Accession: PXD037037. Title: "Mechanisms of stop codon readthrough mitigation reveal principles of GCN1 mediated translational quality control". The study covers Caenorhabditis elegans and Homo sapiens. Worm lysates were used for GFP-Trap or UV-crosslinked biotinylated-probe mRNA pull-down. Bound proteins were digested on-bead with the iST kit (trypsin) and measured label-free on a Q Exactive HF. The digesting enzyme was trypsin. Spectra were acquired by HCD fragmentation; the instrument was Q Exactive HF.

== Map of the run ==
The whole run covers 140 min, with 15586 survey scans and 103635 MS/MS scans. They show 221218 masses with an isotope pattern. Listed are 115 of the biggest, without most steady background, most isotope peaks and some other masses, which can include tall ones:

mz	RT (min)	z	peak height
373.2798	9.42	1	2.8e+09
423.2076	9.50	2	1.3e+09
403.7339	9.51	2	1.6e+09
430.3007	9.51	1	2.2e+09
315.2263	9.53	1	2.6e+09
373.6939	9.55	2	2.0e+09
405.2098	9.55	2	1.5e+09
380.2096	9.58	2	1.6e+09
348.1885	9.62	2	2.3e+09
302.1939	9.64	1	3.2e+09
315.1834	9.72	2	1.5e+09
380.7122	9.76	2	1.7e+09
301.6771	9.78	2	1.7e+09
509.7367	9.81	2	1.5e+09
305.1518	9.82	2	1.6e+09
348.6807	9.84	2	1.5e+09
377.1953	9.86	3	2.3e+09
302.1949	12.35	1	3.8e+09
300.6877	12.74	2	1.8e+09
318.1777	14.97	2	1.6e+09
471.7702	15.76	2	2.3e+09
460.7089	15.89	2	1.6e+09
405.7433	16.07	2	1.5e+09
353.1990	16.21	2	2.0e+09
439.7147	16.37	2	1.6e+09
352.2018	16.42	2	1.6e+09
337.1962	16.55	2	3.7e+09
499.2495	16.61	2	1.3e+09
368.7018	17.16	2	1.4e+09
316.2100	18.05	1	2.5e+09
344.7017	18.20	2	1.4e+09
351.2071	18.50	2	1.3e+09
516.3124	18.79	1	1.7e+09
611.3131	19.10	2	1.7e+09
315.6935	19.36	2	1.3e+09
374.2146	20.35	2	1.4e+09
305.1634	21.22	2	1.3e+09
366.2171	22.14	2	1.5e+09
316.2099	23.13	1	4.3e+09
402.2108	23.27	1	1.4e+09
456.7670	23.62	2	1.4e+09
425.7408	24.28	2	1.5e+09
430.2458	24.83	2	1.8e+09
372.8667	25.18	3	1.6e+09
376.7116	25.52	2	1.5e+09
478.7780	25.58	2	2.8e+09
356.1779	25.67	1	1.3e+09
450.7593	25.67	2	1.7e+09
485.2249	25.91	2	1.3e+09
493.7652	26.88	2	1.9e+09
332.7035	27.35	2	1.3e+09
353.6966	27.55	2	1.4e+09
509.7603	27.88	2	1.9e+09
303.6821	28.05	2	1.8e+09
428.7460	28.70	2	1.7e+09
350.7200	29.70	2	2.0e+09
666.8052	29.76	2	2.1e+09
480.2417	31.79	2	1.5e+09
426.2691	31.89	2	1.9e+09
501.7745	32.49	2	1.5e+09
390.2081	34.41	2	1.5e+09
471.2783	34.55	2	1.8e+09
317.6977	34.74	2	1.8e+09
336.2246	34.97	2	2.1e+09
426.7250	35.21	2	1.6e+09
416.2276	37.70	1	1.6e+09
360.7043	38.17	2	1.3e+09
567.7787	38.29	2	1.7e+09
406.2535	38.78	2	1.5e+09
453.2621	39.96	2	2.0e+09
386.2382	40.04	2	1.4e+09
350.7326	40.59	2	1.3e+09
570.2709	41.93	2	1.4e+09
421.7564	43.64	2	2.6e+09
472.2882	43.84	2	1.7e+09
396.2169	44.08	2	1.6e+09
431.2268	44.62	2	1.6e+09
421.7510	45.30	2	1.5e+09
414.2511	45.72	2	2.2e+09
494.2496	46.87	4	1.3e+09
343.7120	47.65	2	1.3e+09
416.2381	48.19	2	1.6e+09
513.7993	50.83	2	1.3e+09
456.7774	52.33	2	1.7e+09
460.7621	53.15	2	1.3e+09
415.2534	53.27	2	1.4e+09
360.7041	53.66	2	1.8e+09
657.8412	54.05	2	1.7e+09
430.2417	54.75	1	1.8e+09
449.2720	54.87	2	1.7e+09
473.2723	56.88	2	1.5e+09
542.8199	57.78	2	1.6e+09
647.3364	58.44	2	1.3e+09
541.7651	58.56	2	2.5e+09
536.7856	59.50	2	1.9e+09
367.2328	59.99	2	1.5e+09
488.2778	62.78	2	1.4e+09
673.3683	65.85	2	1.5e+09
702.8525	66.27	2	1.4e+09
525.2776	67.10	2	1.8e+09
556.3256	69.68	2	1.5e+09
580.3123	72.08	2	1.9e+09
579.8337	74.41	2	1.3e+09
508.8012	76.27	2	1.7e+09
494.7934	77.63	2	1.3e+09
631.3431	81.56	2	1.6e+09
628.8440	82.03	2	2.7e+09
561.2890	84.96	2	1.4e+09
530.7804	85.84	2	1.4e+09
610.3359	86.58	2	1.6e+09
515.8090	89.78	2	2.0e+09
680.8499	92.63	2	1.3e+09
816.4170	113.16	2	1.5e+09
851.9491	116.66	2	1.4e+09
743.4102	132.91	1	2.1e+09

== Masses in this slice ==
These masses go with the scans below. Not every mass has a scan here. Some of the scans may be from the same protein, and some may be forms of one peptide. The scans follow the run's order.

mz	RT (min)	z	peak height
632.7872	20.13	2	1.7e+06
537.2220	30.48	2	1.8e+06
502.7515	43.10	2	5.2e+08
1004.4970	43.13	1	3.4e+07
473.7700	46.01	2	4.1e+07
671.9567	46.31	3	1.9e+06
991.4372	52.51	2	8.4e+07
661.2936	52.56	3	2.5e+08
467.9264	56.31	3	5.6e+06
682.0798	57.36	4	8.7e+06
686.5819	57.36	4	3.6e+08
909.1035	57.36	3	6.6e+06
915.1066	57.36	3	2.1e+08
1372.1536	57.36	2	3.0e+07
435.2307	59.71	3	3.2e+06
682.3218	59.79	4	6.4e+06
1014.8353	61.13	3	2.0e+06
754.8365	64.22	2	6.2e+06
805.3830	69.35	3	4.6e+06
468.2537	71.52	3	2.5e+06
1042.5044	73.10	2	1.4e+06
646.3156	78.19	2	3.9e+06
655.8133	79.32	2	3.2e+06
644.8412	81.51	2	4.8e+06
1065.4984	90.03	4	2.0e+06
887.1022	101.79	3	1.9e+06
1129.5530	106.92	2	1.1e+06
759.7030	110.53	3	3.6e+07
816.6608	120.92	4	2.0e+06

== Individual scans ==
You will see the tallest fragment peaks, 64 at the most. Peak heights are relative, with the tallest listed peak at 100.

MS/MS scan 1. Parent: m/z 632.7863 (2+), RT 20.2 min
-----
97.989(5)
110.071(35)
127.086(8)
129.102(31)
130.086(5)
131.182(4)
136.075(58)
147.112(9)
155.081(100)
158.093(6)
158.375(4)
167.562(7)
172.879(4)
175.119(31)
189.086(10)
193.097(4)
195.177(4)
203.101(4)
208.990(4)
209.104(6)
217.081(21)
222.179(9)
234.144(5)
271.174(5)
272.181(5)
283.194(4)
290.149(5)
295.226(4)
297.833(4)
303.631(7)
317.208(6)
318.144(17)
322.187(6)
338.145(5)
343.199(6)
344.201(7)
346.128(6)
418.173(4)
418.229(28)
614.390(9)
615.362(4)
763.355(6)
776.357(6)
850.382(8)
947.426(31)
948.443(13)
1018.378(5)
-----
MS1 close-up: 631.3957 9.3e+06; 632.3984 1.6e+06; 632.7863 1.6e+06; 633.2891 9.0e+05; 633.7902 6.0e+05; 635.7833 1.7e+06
Possible peptides:
#1 PGYPSSEEPSSK, high
Source protein: Protein FAM193B (FAM193B, Q96PV7, Homo sapiens)
Assignments: 155.081 (b2); 136.075 (immonium Y); 129.102 (y1-H2O); 947.426 (y9); 418.229 (y4); 217.081 (internal-SE); 318.144 (b3); 189.086 (internal-SE-CO); 147.112 (y1); 127.086 (a2); 850.382 (y8); 290.149 (a3); 234.144 (y2); 130.086 (y1-NH3)

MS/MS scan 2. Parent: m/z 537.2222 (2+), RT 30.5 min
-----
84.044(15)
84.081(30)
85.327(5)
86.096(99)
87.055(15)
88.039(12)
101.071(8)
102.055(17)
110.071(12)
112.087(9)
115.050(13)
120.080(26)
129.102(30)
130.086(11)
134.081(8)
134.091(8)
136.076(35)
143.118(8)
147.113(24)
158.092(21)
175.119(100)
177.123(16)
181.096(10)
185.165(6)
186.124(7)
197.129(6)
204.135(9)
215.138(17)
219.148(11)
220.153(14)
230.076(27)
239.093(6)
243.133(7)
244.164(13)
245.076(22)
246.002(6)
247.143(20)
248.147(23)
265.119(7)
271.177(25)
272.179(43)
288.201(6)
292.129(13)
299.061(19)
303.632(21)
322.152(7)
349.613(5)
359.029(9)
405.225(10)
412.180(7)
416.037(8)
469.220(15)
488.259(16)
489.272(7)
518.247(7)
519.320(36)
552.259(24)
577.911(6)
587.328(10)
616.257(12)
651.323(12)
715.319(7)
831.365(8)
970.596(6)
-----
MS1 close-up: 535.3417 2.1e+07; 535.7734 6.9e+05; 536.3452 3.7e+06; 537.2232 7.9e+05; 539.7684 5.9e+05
Possible peptides:
#1 GGDEVM[Oxidation]FM[Oxidation]R, high
Source protein: Translocation protein SEC63 homolog (SEC63, Q9UGP8, Homo sapiens)
Assignments: 175.119 (y1); 230.076 (b3); 120.080 (immonium F); 552.259 (y4-CH4SO); 158.092 (y1-NH3); 102.055 (immonium E); 469.220 (y3); 84.044 (immonium E-H2O); 87.055 (a2); 115.050 (b2); 88.039 (immonium D); 651.323 (y5-CH4SO); 616.257 (y4); 405.225 (y3-CH4SO); 112.087 (immonium R-NH3); 715.319 (y5); 322.152 (y2)

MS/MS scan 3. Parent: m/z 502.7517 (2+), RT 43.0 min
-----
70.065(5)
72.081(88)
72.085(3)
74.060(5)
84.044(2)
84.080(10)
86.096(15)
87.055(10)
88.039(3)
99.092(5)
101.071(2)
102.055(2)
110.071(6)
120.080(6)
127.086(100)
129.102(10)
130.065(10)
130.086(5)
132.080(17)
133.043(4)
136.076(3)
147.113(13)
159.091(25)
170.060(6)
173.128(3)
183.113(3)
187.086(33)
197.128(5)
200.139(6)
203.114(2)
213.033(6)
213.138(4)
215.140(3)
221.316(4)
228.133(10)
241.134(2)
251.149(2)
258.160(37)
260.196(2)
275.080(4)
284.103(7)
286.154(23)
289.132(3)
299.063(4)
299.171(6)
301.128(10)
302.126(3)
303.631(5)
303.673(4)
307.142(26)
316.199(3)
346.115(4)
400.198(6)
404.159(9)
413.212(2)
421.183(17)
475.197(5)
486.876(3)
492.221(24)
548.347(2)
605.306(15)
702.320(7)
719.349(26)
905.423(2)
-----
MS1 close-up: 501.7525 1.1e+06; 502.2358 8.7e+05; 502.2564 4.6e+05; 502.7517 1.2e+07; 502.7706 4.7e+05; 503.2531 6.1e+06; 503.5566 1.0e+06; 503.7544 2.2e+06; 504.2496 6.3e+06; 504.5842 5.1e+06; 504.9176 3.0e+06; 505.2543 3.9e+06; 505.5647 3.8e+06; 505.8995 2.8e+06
Possible peptides:
#1 VWNLANC[Carbamidomethyl]K, high
Source protein: Small ribosomal subunit protein RACK1 (RACK1, P63244, Homo sapiens)
Assignments: 72.081 (immonium V); 258.160 (a2); 719.349 (y6); 307.142 (y2); 159.091 (immonium W); 492.221 (y4); 286.154 (b2); 421.183 (y3); 86.096 (immonium L/I); 605.306 (y5); 147.113 (y1); 84.080 (immonium K-NH3); 87.055 (immonium N); 129.102 (y1-H2O); 301.128 (internal-WN); 228.133 (internal-NL); 404.159 (y3-NH3); 702.320 (y6-NH3); 400.198 (b3); 200.139 (internal-NL-CO); 299.171 (internal-NLA); 475.197 (y4-NH3); 130.086 (y1-NH3); 275.080 (internal-NC[Carbamidomethyl]); 133.043 (immonium C(cam)); 346.115 (internal-ANC[Carbamidomethyl]); 289.132 (y2-H2O); 905.423 (y7); 413.212 (internal-NLAN)

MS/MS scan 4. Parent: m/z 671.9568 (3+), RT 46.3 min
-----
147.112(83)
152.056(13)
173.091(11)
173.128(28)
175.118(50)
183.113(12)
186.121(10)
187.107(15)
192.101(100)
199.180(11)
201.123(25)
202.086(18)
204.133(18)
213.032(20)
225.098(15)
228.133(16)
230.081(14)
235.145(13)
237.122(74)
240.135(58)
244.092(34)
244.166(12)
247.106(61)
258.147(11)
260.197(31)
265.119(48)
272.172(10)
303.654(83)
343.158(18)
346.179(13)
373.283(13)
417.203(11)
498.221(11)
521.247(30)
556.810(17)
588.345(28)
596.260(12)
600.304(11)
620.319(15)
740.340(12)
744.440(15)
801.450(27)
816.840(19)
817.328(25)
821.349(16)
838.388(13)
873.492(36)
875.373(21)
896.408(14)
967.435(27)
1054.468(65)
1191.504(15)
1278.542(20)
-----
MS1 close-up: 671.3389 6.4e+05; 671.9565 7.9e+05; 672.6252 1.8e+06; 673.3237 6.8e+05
Possible peptides:
#1 YTVQDESHSEW[Dioxidation]VSC[Carbamidomethyl]VR, fairly high
Source protein: Small ribosomal subunit protein RACK1 (RACK1, P63244, Homo sapiens)
Assignments: 237.122 (a2); 1054.468 (y8); 247.106 (b2-H2O); 175.118 (y1); 265.119 (b2); 521.247 (y4); 967.435 (y7); 817.328 (y13-NH3²⁺); 875.373 (y14²⁺); 1278.542 (y10); 816.840 (y13-H2O²⁺); 343.158 (internal-VQD); 821.349 (y6-NH3); 620.319 (y5); 1191.504 (y9); 838.388 (y6); 346.179 (b3-H2O); 596.260 (y9²⁺)

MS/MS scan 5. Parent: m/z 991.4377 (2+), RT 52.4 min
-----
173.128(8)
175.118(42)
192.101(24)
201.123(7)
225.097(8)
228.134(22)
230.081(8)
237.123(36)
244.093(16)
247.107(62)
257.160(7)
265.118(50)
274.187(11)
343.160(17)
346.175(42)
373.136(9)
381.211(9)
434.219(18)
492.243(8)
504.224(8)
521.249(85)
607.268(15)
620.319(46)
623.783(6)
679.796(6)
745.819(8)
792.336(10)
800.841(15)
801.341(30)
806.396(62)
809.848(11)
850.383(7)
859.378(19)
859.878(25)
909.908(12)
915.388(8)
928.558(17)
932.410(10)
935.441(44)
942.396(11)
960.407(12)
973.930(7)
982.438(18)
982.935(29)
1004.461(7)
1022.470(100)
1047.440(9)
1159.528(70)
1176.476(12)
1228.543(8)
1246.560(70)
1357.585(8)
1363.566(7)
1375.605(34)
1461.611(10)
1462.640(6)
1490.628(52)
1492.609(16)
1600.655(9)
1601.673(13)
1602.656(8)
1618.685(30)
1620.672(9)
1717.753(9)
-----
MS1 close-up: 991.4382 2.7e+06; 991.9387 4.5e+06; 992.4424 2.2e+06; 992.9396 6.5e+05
Against scan 4, the neutral mass is about 31.99 Da lighter. Shared peaks include scan 4's b2, y1, y4 and y5. Shifted by that mass: scan 4's y6 to 806.396, y7 to 935.441, y8 to 1022.470, y9 to 1159.528, y10 to 1246.560.
Possible peptides:
#1 YTVQDESHSEWVSC[Carbamidomethyl]VR, high
Source protein: Small ribosomal subunit protein RACK1 (RACK1, P63244, Homo sapiens)
Assignments: 1022.470 (y8); 521.249 (y4); 1246.560 (y10); 1159.528 (y9); 806.396 (y6); 247.107 (b2-H2O); 1490.628 (y12); 265.118 (b2); 620.319 (y5); 935.441 (y7); 175.118 (y1); 346.175 (b3-H2O); 237.123 (a2); 1375.605 (y11); 801.341 (y13-NH3²⁺); 1618.685 (y13); 982.935 (parent-H2O²⁺+i); 859.878 (y14²⁺+i); 228.134 (internal-VQ); 859.378 (y14²⁺); 434.219 (y3); 982.438 (parent-H2O²⁺); 343.160 (internal-VQD); 244.093 (internal-QD); 800.841 (y13-H2O²⁺); 607.268 (b5); 1601.673 (y13-NH3); 960.407 (b8); 1176.476 (b10); 909.908 (y15²⁺); 942.396 (b8-H2O); 809.848 (y13²⁺); 274.187 (y2); 932.410 (a8); 1461.611 (b12); 1047.440 (b9); 1717.753 (y14); 373.136 (internal-QDE); 225.097 (internal-SH); 745.819 (y12²⁺); 1228.543 (y10-H2O); 504.224 (y4-NH3); 1357.585 (y11-H2O); 173.128 (internal-TV-CO); 492.243 (b4); 1004.461 (y8-H2O); 201.123 (internal-TV); 850.383 (y14-H2O²⁺); 257.160 (y2-NH3); 679.796 (y11-NH3²⁺); 623.783 (y10²⁺)

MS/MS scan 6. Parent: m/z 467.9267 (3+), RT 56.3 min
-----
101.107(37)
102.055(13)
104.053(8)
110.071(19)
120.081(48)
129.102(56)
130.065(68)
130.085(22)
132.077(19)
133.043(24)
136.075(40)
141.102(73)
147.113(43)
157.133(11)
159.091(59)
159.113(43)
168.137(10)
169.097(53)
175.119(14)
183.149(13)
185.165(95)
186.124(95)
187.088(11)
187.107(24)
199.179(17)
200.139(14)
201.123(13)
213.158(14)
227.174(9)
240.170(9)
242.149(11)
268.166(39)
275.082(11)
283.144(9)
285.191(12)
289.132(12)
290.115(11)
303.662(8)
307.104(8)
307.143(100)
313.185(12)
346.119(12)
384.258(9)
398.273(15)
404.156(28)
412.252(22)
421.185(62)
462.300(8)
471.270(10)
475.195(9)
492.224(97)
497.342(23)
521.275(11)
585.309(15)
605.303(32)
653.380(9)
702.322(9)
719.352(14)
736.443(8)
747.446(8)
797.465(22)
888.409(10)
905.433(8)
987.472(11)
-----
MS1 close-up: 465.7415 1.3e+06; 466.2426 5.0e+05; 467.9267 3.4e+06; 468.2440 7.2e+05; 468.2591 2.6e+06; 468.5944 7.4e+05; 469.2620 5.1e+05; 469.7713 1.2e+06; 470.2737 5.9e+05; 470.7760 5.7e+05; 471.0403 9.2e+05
Relative to scan 3, this peptide measures about 397.27 Da heavier. The peaks in common include that scan's y1, y2, y3, y4, y5, y6 and y7. Moved by the same mass: scan 3's b3 to 797.465 (b6 here).
Possible peptides:
#1 LVK[Carbamidomethyl]VWNLANC[Carbamidomethyl]K, fairly high
Source protein: Small ribosomal subunit protein RACK1 (RACK1, P63244, Homo sapiens)
Assignments: 307.143 (y2); 492.224 (y4); 185.165 (a2); 421.185 (y3); 159.091 (immonium W); 129.102 (y1-H2O); 147.113 (y1); 101.107 (immonium K); 605.303 (y5); 404.156 (y3-NH3); 133.043 (immonium C(cam)); 497.342 (b4); 797.465 (b6); 130.085 (y1-NH3); 585.309 (internal-K[Carbamidomethyl]VWN); 398.273 (b3); 213.158 (b2); 719.352 (y6); 285.191 (internal-VK[Carbamidomethyl]); 289.132 (y2-H2O); 346.119 (internal-ANC[Carbamidomethyl]); 275.082 (internal-NC[Carbamidomethyl]); 290.115 (y2-NH3); 987.472 (y8-NH3); 888.409 (y7-NH3); 471.270 (internal-K[Carbamidomethyl]VW); 702.322 (y6-NH3); 384.258 (internal-VK[Carbamidomethyl]V); 475.195 (y4-NH3); 240.170 (b4-H2O²⁺); 905.433 (y7)

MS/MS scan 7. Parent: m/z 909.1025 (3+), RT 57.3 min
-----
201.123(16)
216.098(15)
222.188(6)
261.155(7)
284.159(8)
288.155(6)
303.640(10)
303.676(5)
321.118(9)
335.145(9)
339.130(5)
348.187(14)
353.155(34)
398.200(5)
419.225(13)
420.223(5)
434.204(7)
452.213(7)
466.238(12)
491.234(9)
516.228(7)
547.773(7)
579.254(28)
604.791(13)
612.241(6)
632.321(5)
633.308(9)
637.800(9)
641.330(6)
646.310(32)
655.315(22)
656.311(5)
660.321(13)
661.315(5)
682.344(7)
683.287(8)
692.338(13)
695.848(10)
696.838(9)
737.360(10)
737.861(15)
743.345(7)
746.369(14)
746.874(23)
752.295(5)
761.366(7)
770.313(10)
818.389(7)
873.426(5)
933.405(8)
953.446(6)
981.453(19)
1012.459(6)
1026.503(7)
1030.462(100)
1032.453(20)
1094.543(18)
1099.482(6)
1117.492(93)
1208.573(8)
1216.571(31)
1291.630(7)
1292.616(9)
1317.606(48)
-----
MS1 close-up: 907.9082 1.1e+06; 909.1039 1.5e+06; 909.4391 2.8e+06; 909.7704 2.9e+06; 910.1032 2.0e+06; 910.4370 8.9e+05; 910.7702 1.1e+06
Possible peptides:
#1 TNHIGHTGYLNTVTVSPD[Dehydrated]GSLC[Carbamidomethyl]ASGGK, fairly high
#2 TNHIGHTGYLNTVTVSPDGS[Dehydrated]LC[Carbamidomethyl]ASGGK, very low
Source protein: Small ribosomal subunit protein RACK1 (RACK1, P63244, Homo sapiens)
Assignments (top candidate): 1030.462 (y11); 1117.492 (y12); 1317.606 (y14); 353.155 (b3); 646.310 (b12-H2O²⁺); 1216.571 (y13); 579.254 (y6); 746.874 (b14-H2O²⁺+i); 655.315 (b12²⁺); 981.453 (b9); 1094.543 (b10); 201.123 (internal-TV); 216.098 (b2); 348.187 (y4); 746.369 (b14-H2O²⁺); 419.225 (y5); 604.791 (b11²⁺); 660.321 (b6); 692.338 (y7); 466.238 (b4); 695.848 (b13-H2O²⁺); 491.234 (b9²⁺); 335.145 (b3-H2O); 933.405 (y10); 1208.573 (b11); 284.159 (internal-VSP); 818.389 (b8); 452.213 (internal-PD[Dehydrated]GSL); 761.366 (b7); 1291.630 (b12-H2O); 547.773 (b10²⁺); 261.155 (y3); 1099.482 (y12-H2O); 1012.459 (y11-H2O); 612.241 (internal-PD[Dehydrated]GSLC[Carbamidomethyl]); 288.155 (internal-TVS); 339.130 (internal-SPD[Dehydrated]G); 632.321 (a6)

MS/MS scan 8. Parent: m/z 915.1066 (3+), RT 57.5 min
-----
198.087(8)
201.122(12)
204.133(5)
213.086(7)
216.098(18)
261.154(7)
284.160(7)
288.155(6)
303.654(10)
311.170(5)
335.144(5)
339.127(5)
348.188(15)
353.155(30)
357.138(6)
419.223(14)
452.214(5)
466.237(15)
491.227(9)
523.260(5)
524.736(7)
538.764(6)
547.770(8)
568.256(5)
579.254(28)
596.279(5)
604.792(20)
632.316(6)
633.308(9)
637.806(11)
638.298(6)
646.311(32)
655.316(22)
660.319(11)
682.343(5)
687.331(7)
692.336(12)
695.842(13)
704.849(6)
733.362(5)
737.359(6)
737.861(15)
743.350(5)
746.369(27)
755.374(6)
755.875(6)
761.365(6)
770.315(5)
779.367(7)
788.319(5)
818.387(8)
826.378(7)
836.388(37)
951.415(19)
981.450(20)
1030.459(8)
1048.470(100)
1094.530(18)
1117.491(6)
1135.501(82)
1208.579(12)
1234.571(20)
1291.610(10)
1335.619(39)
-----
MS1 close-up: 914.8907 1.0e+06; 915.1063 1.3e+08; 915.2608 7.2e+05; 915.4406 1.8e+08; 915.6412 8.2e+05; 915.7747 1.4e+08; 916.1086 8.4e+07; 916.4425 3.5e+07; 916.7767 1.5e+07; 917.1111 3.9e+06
Relative to scan 7, this peptide measures about 18.01 Da heavier. Recurring here: that scan's b11, b11²⁺, b12²⁺, y3, y4, y5, y6 and y7. Moved by the same mass: that scan's y10 to 951.415, y11 to 1048.470, y12 to 1135.501, y13 to 1234.571, y14 to 1335.619.
Possible peptides:
#1 TNHIGHTGYLNTVTVSPDGSLC[Carbamidomethyl]ASGGK, high
Source protein: Small ribosomal subunit protein RACK1 (RACK1, P63244, Homo sapiens)
Assignments: 1048.470 (y11); 1135.501 (y12); 1335.619 (y14); 836.388 (y9); 646.311 (b12-H2O²⁺); 353.155 (b3); 579.254 (y6); 746.369 (b14-H2O²⁺); 655.316 (b12²⁺); 604.792 (b11²⁺); 1234.571 (y13); 981.450 (b9); 951.415 (y10); 1094.530 (b10); 216.098 (b2); 348.188 (y4); 466.237 (b4); 419.223 (y5); 695.842 (b13-H2O²⁺); 692.336 (y7); 201.122 (internal-TV); 1208.579 (b11); 660.319 (b6); 1291.610 (b12-H2O); 491.227 (b9²⁺); 818.387 (b8); 198.087 (b2-H2O); 1030.459 (y11-H2O); 547.770 (b10²⁺); 261.154 (y3); 524.736 (y11²⁺); 213.086 (internal-PD); 779.367 (y8); 284.160 (internal-VSP); 761.365 (b7); 288.155 (internal-TVS); 755.875 (b14²⁺+i); 1117.491 (y12-H2O); 704.849 (b13²⁺); 357.138 (internal-SPDG); 755.374 (b14²⁺); 538.764 (b10-H2O²⁺); 523.260 (b5); 568.256 (y12²⁺); 335.144 (b3-H2O); 596.279 (b11-NH3²⁺); 204.133 (y2); 743.350 (b7-H2O)

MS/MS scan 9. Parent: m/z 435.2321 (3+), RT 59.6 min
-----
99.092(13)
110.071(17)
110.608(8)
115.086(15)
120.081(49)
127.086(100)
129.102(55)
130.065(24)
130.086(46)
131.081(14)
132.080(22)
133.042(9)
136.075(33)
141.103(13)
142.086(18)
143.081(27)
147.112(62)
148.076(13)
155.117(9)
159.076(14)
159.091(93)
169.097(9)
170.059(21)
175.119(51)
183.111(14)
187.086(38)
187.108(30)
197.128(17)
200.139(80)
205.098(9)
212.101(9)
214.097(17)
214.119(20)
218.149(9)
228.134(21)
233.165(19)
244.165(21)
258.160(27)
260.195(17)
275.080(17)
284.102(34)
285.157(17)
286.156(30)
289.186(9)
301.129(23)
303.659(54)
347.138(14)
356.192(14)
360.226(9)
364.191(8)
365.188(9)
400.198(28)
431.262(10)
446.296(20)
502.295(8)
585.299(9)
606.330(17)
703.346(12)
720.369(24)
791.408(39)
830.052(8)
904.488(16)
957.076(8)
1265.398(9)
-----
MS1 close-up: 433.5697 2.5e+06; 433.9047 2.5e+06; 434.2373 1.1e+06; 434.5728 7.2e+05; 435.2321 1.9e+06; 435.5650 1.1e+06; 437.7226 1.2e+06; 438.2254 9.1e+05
Relative to scan 3, this peptide measures about 299.19 Da heavier. The peaks in common include scan 3's b2, b3 and y1. Shifted by that mass: that scan's y2 to 606.330 (y4 here), y3 to 720.369 (y5 here), y4 to 791.408 (y6 here), y5 to 904.488 (y7 here).
Possible peptides:
#1 VWNLANC[Carbamidomethyl]K[Carboxymethyl]LK, medium
Source protein: Small ribosomal subunit protein RACK1 (RACK1, P63244, Homo sapiens), if the peptide is right
Assignments: 159.091 (immonium W); 147.112 (y1); 129.102 (y1-H2O); 130.086 (y1-NH3); 791.408 (y6); 286.156 (b2); 400.198 (b3); 258.160 (a2); 720.369 (y5); 446.296 (y3); 260.195 (y2); 606.330 (y4); 904.488 (y7); 703.346 (y5-NH3); 133.042 (immonium C(cam))

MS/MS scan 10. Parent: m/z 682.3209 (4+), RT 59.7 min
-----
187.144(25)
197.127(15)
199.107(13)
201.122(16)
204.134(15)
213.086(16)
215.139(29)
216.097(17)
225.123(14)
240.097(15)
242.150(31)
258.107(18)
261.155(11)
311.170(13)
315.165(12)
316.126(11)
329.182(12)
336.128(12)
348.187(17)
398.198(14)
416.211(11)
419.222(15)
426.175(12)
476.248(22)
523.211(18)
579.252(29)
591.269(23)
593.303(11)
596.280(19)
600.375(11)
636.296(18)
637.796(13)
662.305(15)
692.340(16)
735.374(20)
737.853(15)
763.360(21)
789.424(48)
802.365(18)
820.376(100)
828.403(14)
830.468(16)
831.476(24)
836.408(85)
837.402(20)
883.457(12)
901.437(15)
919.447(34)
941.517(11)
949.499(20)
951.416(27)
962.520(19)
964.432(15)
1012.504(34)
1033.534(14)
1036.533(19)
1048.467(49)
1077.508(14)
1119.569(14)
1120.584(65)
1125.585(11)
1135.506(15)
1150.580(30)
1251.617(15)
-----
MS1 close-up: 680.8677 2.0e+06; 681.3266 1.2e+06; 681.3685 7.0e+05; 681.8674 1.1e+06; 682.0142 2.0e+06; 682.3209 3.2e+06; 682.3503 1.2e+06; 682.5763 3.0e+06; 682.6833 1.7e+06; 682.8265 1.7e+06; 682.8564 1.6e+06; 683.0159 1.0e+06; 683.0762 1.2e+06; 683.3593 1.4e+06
Against scan 8, this peptide measures about 17.04 Da lighter. The peaks in common include that scan's y3, y4, y5, y6, y7, y10, y11 and y12. Moved by the same mass, divided by the ion's charge: that scan's b10 to 1077.508, b11²⁺ to 596.280.
Possible peptides:
#1 TN[Ammonia-loss]HIGHTGYLNTVTVSPDGSLC[Carbamidomethyl]ASGGK, medium
Source protein: Small ribosomal subunit protein RACK1 (RACK1, P63244, Homo sapiens), if the peptide is right
Assignments: 1048.467 (y11); 579.252 (y6); 951.416 (y10); 596.280 (b11²⁺); 348.187 (y4); 216.097 (internal-ASG); 692.340 (y7); 1135.506 (y12); 737.853 (b14-H2O²⁺); 419.222 (y5); 204.134 (y2); 964.432 (b9); 1077.508 (b10); 637.796 (b12-H2O²⁺); 311.170 (internal-LNT-H2O); 329.182 (internal-LNT); 315.165 (internal-NTV); 336.128 (b3); 416.211 (internal-NTVT); 261.155 (y3)

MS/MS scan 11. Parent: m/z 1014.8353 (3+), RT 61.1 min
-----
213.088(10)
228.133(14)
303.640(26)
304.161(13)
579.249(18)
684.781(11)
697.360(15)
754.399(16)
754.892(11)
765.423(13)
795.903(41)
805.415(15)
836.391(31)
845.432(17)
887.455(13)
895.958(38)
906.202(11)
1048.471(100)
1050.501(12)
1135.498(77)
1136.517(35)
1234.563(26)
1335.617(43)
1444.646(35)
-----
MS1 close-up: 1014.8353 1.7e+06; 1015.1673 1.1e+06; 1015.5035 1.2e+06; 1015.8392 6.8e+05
Possible peptides:
#1 LK[Carboxymethyl]TNHIGHTGYLNTVTVSPDGSLC[Carbamidomethyl]ASGGK, very low
Source protein: Small ribosomal subunit protein RACK1 (RACK1, P63244, Homo sapiens), if the peptide is right
Assignments: 1048.471 (y11); 1135.498 (y12); 1335.617 (y14); 795.903 (b14-H2O²⁺); 895.958 (b16-H2O²⁺); 836.391 (y9); 1234.563 (y13); 579.249 (y6); 845.432 (b15-H2O²⁺); 754.399 (b13²⁺); 697.360 (b12²⁺); 805.415 (b7-NH3); 228.133 (internal-LN); 765.423 (b6); 213.088 (internal-PD)

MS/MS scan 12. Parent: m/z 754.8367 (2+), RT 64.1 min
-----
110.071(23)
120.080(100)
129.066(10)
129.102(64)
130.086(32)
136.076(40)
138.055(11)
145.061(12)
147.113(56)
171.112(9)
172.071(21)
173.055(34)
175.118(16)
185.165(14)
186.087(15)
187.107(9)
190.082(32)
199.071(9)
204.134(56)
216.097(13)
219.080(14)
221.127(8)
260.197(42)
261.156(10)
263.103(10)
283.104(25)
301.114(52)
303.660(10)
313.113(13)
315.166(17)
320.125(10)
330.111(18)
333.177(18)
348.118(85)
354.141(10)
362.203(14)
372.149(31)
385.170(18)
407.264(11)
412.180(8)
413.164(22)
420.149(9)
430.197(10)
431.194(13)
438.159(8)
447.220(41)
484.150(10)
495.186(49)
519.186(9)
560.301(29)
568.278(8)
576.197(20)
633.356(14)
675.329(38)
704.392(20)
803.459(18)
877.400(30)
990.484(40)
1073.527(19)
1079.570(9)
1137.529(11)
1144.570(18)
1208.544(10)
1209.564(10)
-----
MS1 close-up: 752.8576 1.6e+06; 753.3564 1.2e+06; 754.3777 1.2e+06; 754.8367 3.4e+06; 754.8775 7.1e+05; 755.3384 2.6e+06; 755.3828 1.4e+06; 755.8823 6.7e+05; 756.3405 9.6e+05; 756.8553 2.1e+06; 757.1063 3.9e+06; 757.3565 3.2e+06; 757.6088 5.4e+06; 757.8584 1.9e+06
Possible peptides:
#1 DGQAM[Oxidation]LW[Oxidation]DLNEGK, fairly high
Source protein: Small ribosomal subunit protein RACK1 (RACK1, P63244, Homo sapiens) (or a close relative)
Assignments: 129.102 (y1-H2O); 204.134 (y2); 147.113 (y1); 301.114 (b3); 447.220 (y4); 990.484 (y8); 675.329 (y6); 173.055 (b2); 130.086 (y1-NH3); 372.149 (b4); 877.400 (y7); 560.301 (y5); 283.104 (b3-H2O); 1073.527 (y9-CH4SO); 333.177 (y3); 315.166 (y3-H2O); 431.194 (internal-LW[Oxidation]D); 145.061 (a2); 1137.529 (y9); 354.141 (b4-H2O); 430.197 (y4-NH3); 187.107 (y2-NH3); 519.186 (b5)

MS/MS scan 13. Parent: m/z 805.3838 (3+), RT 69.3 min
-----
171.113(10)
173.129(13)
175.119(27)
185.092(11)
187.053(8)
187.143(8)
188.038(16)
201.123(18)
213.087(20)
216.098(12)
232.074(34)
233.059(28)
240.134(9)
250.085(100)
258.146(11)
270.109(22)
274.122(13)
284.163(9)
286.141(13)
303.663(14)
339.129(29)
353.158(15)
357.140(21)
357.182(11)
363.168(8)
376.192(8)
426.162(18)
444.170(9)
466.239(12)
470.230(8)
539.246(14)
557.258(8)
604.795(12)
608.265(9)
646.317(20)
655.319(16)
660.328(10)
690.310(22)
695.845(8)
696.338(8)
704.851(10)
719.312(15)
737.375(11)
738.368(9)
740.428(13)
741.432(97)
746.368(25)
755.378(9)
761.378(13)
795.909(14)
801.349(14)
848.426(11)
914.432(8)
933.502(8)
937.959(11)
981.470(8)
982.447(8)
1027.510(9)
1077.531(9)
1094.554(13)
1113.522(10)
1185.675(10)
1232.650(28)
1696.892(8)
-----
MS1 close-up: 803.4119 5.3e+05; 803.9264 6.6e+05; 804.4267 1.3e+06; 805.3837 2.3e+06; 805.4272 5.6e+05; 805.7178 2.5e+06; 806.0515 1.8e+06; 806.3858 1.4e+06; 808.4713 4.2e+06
Against scan 8, the neutral mass is about 329.17 Da lighter. Recurring here: that scan's b6, b7, b9, b10, b11²⁺, b12²⁺, b13²⁺ and b14²⁺. Shifted by that mass: scan 8's y6 to 250.085 (y2 here), y7 to 363.168 (y3 here), y11 to 719.312 (y7 here).
Possible peptides:
#1 TNHIGHTGYLNTVTVSPDGSLC[Carbamidomethyl]A, high
Source protein: Small ribosomal subunit protein RACK1 (RACK1, P63244, Homo sapiens)
Assignments: 250.085 (y2); 232.074 (y2-H2O); 746.368 (b14-H2O²⁺); 270.109 (internal-PDG); 357.140 (internal-SPDG); 646.317 (b12-H2O²⁺); 655.319 (b12²⁺); 719.312 (y7); 353.158 (b3); 801.349 (b8-NH3); 795.909 (b15-H2O²⁺); 1094.554 (b10); 761.378 (b7); 604.795 (b11²⁺); 466.239 (b4); 216.098 (b2); 848.426 (b16²⁺); 258.146 (internal-GSL); 704.851 (b13²⁺); 660.328 (b6); 240.134 (internal-GSL-H2O); 1077.531 (b10-NH3); 755.378 (b14²⁺); 284.163 (internal-VSP); 696.338 (b13-NH3²⁺); 363.168 (y3); 981.470 (b9); 695.845 (b13-H2O²⁺)

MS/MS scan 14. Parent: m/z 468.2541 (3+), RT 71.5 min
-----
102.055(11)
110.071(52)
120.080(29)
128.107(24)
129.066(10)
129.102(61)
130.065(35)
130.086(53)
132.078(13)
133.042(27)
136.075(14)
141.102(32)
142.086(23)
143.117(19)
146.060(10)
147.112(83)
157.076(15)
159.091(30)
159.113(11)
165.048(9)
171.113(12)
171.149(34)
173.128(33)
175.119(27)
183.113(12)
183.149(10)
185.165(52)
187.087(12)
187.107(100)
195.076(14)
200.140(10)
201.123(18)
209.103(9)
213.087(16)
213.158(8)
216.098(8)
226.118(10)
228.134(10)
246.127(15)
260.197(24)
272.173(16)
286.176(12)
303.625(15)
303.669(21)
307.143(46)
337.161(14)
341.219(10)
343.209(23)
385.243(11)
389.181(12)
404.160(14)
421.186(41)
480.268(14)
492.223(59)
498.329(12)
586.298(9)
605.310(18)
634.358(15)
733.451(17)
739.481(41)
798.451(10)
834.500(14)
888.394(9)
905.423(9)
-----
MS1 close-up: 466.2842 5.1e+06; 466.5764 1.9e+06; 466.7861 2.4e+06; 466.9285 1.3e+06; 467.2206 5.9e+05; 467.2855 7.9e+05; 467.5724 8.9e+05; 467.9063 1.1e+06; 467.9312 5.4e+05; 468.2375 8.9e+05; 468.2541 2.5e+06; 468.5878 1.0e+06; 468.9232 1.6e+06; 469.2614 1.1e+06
Relative to scan 6, the neutral mass is about 0.98 Da heavier. The peaks in common include scan 6's b2, y1, y2, y3, y4, y5 and y7. Moved by the same mass: scan 6's b4 to 498.329, b6 to 798.451.
Possible peptides:
#1 LVK[Carboxymethyl]VWNLANC[Carbamidomethyl]K, medium
Source protein: Small ribosomal subunit protein RACK1 (RACK1, P63244, Homo sapiens), if the peptide is right
Assignments: 147.112 (y1); 129.102 (y1-H2O); 492.223 (y4); 130.086 (y1-NH3); 185.165 (a2); 307.143 (y2); 421.186 (y3); 159.091 (immonium W); 133.042 (immonium C(cam)); 605.310 (y5); 404.160 (y3-NH3); 498.329 (b4); 385.243 (internal-VK[Carboxymethyl]V); 798.451 (b6); 586.298 (internal-K[Carboxymethyl]VWN); 888.394 (y7-NH3); 905.423 (y7); 213.158 (b2)

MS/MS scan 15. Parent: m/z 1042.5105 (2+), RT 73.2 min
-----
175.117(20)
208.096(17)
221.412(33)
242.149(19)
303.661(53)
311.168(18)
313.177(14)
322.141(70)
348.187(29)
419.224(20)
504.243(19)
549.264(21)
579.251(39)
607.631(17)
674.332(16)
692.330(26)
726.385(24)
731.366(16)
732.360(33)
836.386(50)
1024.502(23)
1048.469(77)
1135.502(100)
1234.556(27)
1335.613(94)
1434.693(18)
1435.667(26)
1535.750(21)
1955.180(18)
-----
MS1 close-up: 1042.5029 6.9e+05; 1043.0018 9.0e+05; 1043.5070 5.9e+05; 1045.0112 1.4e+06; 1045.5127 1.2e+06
Relative to scan 8, the neutral mass is about 659.29 Da lighter. Shared peaks include that scan's y5, y6, y7, y9, y11, y12, y13 and y14.
Possible peptides:
#1 TGYLNTVTVSPDGSLC[Carbamidomethyl]ASGGK, fairly high
Source protein: Small ribosomal subunit protein RACK1 (RACK1, P63244, Homo sapiens)
Assignments: 1135.502 (y12); 1335.613 (y14); 1048.469 (y11); 322.141 (b3); 836.386 (y9); 579.251 (y6); 732.360 (b7-NH3); 348.187 (y4); 1234.556 (y13); 692.330 (y7); 1535.750 (y16); 549.264 (b5); 419.224 (y5); 1434.693 (y15); 731.366 (b7-H2O); 674.332 (y7-H2O)

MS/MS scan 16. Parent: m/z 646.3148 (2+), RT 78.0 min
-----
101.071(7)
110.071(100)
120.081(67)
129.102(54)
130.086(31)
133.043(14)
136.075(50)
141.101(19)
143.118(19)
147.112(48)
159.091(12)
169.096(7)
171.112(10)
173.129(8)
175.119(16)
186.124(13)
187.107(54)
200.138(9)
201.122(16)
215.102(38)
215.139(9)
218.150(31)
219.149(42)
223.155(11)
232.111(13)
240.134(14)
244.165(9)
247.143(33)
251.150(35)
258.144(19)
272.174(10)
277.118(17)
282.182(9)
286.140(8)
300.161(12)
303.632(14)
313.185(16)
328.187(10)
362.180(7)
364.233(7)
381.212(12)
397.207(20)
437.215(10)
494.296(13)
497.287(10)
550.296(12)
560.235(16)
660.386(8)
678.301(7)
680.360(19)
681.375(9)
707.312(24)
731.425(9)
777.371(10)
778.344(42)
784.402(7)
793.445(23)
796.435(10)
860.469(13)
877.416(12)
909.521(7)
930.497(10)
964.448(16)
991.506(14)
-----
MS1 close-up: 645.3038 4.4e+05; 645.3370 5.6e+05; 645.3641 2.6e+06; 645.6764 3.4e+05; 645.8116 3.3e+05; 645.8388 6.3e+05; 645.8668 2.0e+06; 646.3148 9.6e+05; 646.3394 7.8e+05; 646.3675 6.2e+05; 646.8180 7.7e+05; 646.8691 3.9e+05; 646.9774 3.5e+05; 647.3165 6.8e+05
Possible peptides:
#1 DVLSVAFSSD[Dehydrated]NR, low
#2 DVLSVAFSS[Dehydrated]DNR, very low
#3 DVLSVAFS[Dehydrated]SDNR, very low
Source protein: Small ribosomal subunit protein RACK1 (RACK1, P63244, Homo sapiens)
Assignments (top candidate): 120.081 (immonium F); 187.107 (a2); 778.344 (y7); 215.102 (b2); 707.312 (y6); 397.207 (b4-H2O); 258.144 (internal-SVA); 964.448 (y9); 175.119 (y1); 240.134 (internal-SVA-H2O); 877.416 (y8); 328.187 (b3)

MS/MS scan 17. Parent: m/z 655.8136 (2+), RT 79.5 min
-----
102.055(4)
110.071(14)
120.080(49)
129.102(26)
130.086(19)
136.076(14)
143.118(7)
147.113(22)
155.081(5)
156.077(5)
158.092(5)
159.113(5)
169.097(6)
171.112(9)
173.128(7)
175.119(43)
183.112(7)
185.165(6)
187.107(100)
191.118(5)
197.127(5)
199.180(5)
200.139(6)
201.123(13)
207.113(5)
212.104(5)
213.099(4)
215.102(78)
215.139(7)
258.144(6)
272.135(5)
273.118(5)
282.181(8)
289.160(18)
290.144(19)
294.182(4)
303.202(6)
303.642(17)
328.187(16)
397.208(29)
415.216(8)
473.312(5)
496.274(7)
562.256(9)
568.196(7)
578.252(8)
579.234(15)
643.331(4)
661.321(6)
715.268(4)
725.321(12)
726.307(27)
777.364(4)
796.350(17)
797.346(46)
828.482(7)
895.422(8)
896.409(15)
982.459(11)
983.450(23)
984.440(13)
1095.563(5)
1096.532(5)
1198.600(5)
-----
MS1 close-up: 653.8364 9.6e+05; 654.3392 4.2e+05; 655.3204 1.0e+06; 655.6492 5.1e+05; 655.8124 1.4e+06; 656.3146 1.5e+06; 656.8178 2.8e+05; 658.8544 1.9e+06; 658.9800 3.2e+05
Possible peptides:
#1 DVLSVAFSSDN[Deamidated]R, high
Source protein: Small ribosomal subunit protein RACK1 (RACK1, P63244, Homo sapiens)
Assignments: 187.107 (a2); 215.102 (b2); 120.080 (immonium F); 797.346 (y7); 175.119 (y1); 397.208 (b4-H2O); 726.307 (y6); 983.450 (y9); 290.144 (y2); 328.187 (b3); 579.234 (y5); 896.409 (y8); 201.123 (internal-LS); 171.112 (internal-VA); 415.216 (b4); 183.112 (internal-LS-H2O); 173.128 (internal-LS-CO); 496.274 (b5-H2O); 143.118 (internal-VA-CO); 258.144 (internal-SVA); 158.092 (y1-NH3); 272.135 (y2-H2O); 273.118 (y2-NH3); 1096.532 (y10)

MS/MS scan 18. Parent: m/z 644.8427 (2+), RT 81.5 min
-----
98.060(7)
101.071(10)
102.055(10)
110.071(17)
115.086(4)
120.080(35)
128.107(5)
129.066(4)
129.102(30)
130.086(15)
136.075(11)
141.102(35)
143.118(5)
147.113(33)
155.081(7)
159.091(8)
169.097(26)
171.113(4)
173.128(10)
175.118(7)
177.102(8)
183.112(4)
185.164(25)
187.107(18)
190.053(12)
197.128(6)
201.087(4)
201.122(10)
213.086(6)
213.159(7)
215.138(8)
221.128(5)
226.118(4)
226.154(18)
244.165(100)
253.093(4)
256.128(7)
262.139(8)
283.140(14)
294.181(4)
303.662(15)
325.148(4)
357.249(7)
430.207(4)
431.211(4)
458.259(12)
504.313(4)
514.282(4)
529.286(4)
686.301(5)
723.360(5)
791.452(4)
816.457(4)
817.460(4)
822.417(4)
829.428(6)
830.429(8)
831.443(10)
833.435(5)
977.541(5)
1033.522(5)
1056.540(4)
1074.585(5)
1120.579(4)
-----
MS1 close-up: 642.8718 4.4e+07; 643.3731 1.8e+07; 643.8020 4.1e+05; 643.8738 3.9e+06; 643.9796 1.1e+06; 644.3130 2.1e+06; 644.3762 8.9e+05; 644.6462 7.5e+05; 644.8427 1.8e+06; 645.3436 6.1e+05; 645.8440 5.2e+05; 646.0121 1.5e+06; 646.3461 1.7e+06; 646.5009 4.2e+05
Possible peptides:
#1 PASSLDDVFLPK, high
Source protein: Protein FAM193B (FAM193B, Q96PV7, Homo sapiens)
Assignments: 244.165 (y2); 120.080 (immonium F); 141.102 (a2); 147.113 (y1); 129.102 (y1-H2O); 169.097 (b2); 226.154 (y2-H2O); 130.086 (y1-NH3); 201.122 (internal-SL); 173.128 (internal-SL-CO); 256.128 (b3); 357.249 (y3); 686.301 (b7); 833.435 (y7); 325.148 (b4-H2O); 504.313 (y4); 1120.579 (y10); 183.112 (internal-SL-H2O)

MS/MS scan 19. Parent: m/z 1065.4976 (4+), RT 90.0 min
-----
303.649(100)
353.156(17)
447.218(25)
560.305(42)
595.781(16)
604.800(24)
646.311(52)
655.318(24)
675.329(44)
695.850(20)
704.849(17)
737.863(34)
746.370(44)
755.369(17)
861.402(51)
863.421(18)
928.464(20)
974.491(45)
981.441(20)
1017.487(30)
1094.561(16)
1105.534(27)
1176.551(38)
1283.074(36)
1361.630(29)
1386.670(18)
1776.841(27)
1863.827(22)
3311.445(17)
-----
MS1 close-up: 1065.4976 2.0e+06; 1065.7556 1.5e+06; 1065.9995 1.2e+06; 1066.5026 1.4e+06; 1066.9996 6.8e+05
Possible peptides:
#1 TNHIGHTGYLNTVTVSPDGSLC[Carbamidomethyl]ASGGK[Carboxymethyl]DGQAMLWDLNEGK, very low
Source protein: Small ribosomal subunit protein RACK1 (RACK1, P63244, Homo sapiens), if the peptide is right
Assignments: 646.311 (b12-H2O²⁺); 861.402 (y7); 974.491 (y8); 675.329 (y6); 746.370 (b14-H2O²⁺); 560.305 (y5); 1176.551 (y10); 1017.487 (b20-H2O²⁺); 1361.630 (y12); 1105.534 (y9); 1776.841 (y16); 447.218 (y4); 655.318 (b12²⁺); 604.800 (b11²⁺); 1863.827 (y17); 981.441 (b9); 695.850 (b13-H2O²⁺); 1386.670 (y39³⁺); 353.156 (b3); 704.849 (b13²⁺); 755.369 (b14²⁺); 595.781 (b11-H2O²⁺)

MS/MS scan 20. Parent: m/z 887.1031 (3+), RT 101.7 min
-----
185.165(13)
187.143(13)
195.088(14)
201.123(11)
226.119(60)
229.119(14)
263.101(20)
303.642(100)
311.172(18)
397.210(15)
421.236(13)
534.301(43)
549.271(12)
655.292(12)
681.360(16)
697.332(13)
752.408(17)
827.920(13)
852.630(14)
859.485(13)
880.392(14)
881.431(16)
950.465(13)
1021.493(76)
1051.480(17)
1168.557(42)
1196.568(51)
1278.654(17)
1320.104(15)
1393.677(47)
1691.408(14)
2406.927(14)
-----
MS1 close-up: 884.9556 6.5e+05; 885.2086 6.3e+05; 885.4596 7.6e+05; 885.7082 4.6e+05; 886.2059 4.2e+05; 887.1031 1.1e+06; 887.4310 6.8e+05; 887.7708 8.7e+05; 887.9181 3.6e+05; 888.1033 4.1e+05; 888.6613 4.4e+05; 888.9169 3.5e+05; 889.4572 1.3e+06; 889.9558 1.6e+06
Possible peptides:
#1 GHNGWVTQIATTPQFP[Oxidation]DM[Oxidation]ILSASR, very low
Source protein: Small ribosomal subunit protein RACK1 (RACK1, P63244, Homo sapiens), if the peptide is right
Assignments: 1021.493 (y9); 1393.677 (y12); 1168.557 (y10); 881.431 (parent-NH3³⁺); 397.210 (y7²⁺); 880.392 (b8); 195.088 (b2); 697.332 (y12²⁺)

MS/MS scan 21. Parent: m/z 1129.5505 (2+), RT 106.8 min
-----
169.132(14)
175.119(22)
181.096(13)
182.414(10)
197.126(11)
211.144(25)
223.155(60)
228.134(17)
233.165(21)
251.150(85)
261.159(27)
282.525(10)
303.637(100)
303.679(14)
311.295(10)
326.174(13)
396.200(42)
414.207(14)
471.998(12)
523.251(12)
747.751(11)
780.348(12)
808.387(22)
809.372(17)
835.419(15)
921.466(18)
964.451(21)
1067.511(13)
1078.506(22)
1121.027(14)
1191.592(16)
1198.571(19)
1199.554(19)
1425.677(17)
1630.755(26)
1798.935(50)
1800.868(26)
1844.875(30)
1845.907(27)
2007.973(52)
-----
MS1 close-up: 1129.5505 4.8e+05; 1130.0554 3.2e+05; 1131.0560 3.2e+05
Possible peptides:
#1 HLYTLD[Dehydrated]GGDIINALC[Carbamidomethyl]FSPNR, very low
#2 HLYTLDGGD[Dehydrated]IINALC[Carbamidomethyl]FSPNR, very low
Source protein: Small ribosomal subunit protein RACK1 (RACK1, P63244, Homo sapiens), if the peptide is right
Assignments (top candidate): 251.150 (b2); 223.155 (a2); 2007.973 (y18); 396.200 (b3-H2O); 1844.875 (y17); 1630.755 (y15); 1078.506 (y9); 175.119 (y1); 964.451 (y8); 228.134 (internal-IN); 1191.592 (y10); 1121.027 (parent-NH3²⁺); 414.207 (b3); 1067.511 (b10); 780.348 (y6)

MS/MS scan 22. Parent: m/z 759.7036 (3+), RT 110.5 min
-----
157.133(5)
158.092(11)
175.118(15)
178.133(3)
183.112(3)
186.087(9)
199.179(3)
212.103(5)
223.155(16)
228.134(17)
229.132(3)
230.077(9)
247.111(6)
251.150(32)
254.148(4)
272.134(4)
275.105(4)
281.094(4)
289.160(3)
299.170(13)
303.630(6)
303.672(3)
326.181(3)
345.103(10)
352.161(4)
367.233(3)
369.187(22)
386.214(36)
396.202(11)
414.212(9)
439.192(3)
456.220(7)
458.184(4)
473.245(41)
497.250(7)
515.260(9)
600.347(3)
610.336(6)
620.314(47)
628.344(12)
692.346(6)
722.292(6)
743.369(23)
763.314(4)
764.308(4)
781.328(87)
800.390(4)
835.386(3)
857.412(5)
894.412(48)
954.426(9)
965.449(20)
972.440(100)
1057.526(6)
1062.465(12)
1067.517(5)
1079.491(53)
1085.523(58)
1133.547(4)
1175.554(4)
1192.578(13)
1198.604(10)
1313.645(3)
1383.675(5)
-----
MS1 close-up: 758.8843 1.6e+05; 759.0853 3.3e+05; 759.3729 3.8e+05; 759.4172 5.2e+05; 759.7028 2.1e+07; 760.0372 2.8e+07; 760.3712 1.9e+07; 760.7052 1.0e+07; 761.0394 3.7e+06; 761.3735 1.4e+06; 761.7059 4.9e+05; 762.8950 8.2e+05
Possible peptides: unidentified

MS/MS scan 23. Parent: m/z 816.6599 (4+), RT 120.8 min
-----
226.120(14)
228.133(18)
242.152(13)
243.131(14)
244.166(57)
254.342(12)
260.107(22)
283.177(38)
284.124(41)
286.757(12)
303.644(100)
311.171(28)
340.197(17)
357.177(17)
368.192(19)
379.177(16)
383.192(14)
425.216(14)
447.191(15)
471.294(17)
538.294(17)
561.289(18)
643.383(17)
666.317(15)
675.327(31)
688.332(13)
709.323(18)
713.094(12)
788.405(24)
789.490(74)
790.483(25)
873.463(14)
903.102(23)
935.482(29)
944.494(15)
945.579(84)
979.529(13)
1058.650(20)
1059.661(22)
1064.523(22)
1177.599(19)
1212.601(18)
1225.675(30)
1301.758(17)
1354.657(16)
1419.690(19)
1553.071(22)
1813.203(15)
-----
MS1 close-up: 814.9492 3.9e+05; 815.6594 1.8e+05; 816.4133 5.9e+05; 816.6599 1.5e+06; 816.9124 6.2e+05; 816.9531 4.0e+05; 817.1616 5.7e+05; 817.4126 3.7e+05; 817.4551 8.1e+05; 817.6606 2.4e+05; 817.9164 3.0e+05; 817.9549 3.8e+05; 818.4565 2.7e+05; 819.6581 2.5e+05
Possible peptides:
#1 GGTLGGIPGEPAVDHRDVDELLEFINSTEPK isolated at M+1, fairly high
Source protein: Protein FAM193B (FAM193B, Q96PV7, Homo sapiens)
Assignments: 244.166 (y2); 284.124 (internal-PGE); 675.327 (y6); 935.482 (y8); 311.171 (b4-H2O); 788.405 (y7); 903.102 (y24³⁺); 1064.523 (y9); 368.192 (b5-H2O); 1177.599 (y10); 561.289 (y5); 1212.601 (y21²⁺); 228.133 (internal-LGG); 538.294 (b7-H2O); 425.216 (b6-H2O); 383.192 (internal-PAVD)

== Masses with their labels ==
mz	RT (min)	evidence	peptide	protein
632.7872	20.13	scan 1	PGYPSSEEPSSK	FAM193B
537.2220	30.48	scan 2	GGDEVM[Oxidation]FM[Oxidation]R	SEC63
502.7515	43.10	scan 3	VWNLANC[Carbamidomethyl]K	RACK1
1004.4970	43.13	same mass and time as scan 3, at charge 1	VWNLANC[Carbamidomethyl]K	RACK1
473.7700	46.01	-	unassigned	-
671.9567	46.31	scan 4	YTVQDESHSEW[Dioxidation]VSC[Carbamidomethyl]VR	RACK1
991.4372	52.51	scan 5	YTVQDESHSEWVSC[Carbamidomethyl]VR	RACK1
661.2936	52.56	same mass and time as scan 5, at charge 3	YTVQDESHSEWVSC[Carbamidomethyl]VR	RACK1
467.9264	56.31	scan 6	LVK[Carbamidomethyl]VWNLANC[Carbamidomethyl]K	RACK1
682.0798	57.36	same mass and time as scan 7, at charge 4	TNHIGHTGYLNTVTVSPD[Dehydrated]GSLC[Carbamidomethyl]ASGGK (site uncertain)	RACK1
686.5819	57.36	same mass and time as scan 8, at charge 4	TNHIGHTGYLNTVTVSPDGSLC[Carbamidomethyl]ASGGK	RACK1
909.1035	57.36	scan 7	TNHIGHTGYLNTVTVSPD[Dehydrated]GSLC[Carbamidomethyl]ASGGK (site uncertain)	RACK1
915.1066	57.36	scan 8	TNHIGHTGYLNTVTVSPDGSLC[Carbamidomethyl]ASGGK	RACK1
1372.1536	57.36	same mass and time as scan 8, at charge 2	TNHIGHTGYLNTVTVSPDGSLC[Carbamidomethyl]ASGGK	RACK1
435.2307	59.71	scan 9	VWNLANC[Carbamidomethyl]K[Carboxymethyl]LK (uncertain)	RACK1, if the peptide is right
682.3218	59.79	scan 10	TN[Ammonia-loss]HIGHTGYLNTVTVSPDGSLC[Carbamidomethyl]ASGGK (uncertain)	RACK1, if the peptide is right
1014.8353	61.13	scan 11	LK[Carboxymethyl]TNHIGHTGYLNTVTVSPDGSLC[Carbamidomethyl]ASGGK (only a guess)	RACK1, if the peptide is right
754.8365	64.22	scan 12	DGQAM[Oxidation]LW[Oxidation]DLNEGK	RACK1 (or a close relative)
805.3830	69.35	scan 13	TNHIGHTGYLNTVTVSPDGSLC[Carbamidomethyl]A	RACK1
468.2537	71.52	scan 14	LVK[Carboxymethyl]VWNLANC[Carbamidomethyl]K (uncertain)	RACK1, if the peptide is right
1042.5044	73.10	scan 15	TGYLNTVTVSPDGSLC[Carbamidomethyl]ASGGK	RACK1
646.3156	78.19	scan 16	DVLSVAFSSD[Dehydrated]NR (site uncertain)	RACK1
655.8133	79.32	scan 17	DVLSVAFSSDN[Deamidated]R	RACK1
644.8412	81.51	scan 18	PASSLDDVFLPK	FAM193B
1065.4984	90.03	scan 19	TNHIGHTGYLNTVTVSPDGSLC[Carbamidomethyl]ASGGK[Carboxymethyl]DGQAMLWDLNEGK (only a guess)	RACK1, if the peptide is right
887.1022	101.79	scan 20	GHNGWVTQIATTPQFP[Oxidation]DM[Oxidation]ILSASR (only a guess)	RACK1, if the peptide is right
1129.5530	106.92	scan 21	HLYTLD[Dehydrated]GGDIINALC[Carbamidomethyl]FSPNR (only a guess)	RACK1, if the peptide is right
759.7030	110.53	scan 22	unassigned	-
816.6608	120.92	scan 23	GGTLGGIPGEPAVDHRDVDELLEFINSTEPK isolated at M+1	FAM193B

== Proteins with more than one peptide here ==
- Scans 1, 18 and 23: 3 peptides of Protein FAM193B (FAM193B, Q96PV7, Homo sapiens). These scans cover residues 457-487, 684-695 and 841-852 of its 902 residues.
- Scans 3, 4, 5, 6, 7, 8, 12, 13, 15, 16 and 17: 8 peptides of Small ribosomal subunit protein RACK1 (RACK1, P63244, Homo sapiens). These scans cover residues 107-118, 140-155, 173-183 and 186-225 of its 317 residues. 1 of the peptides could also come from a close relative. Scans 9, 10, 11, 14, 19, 20 and 21 may belong here too.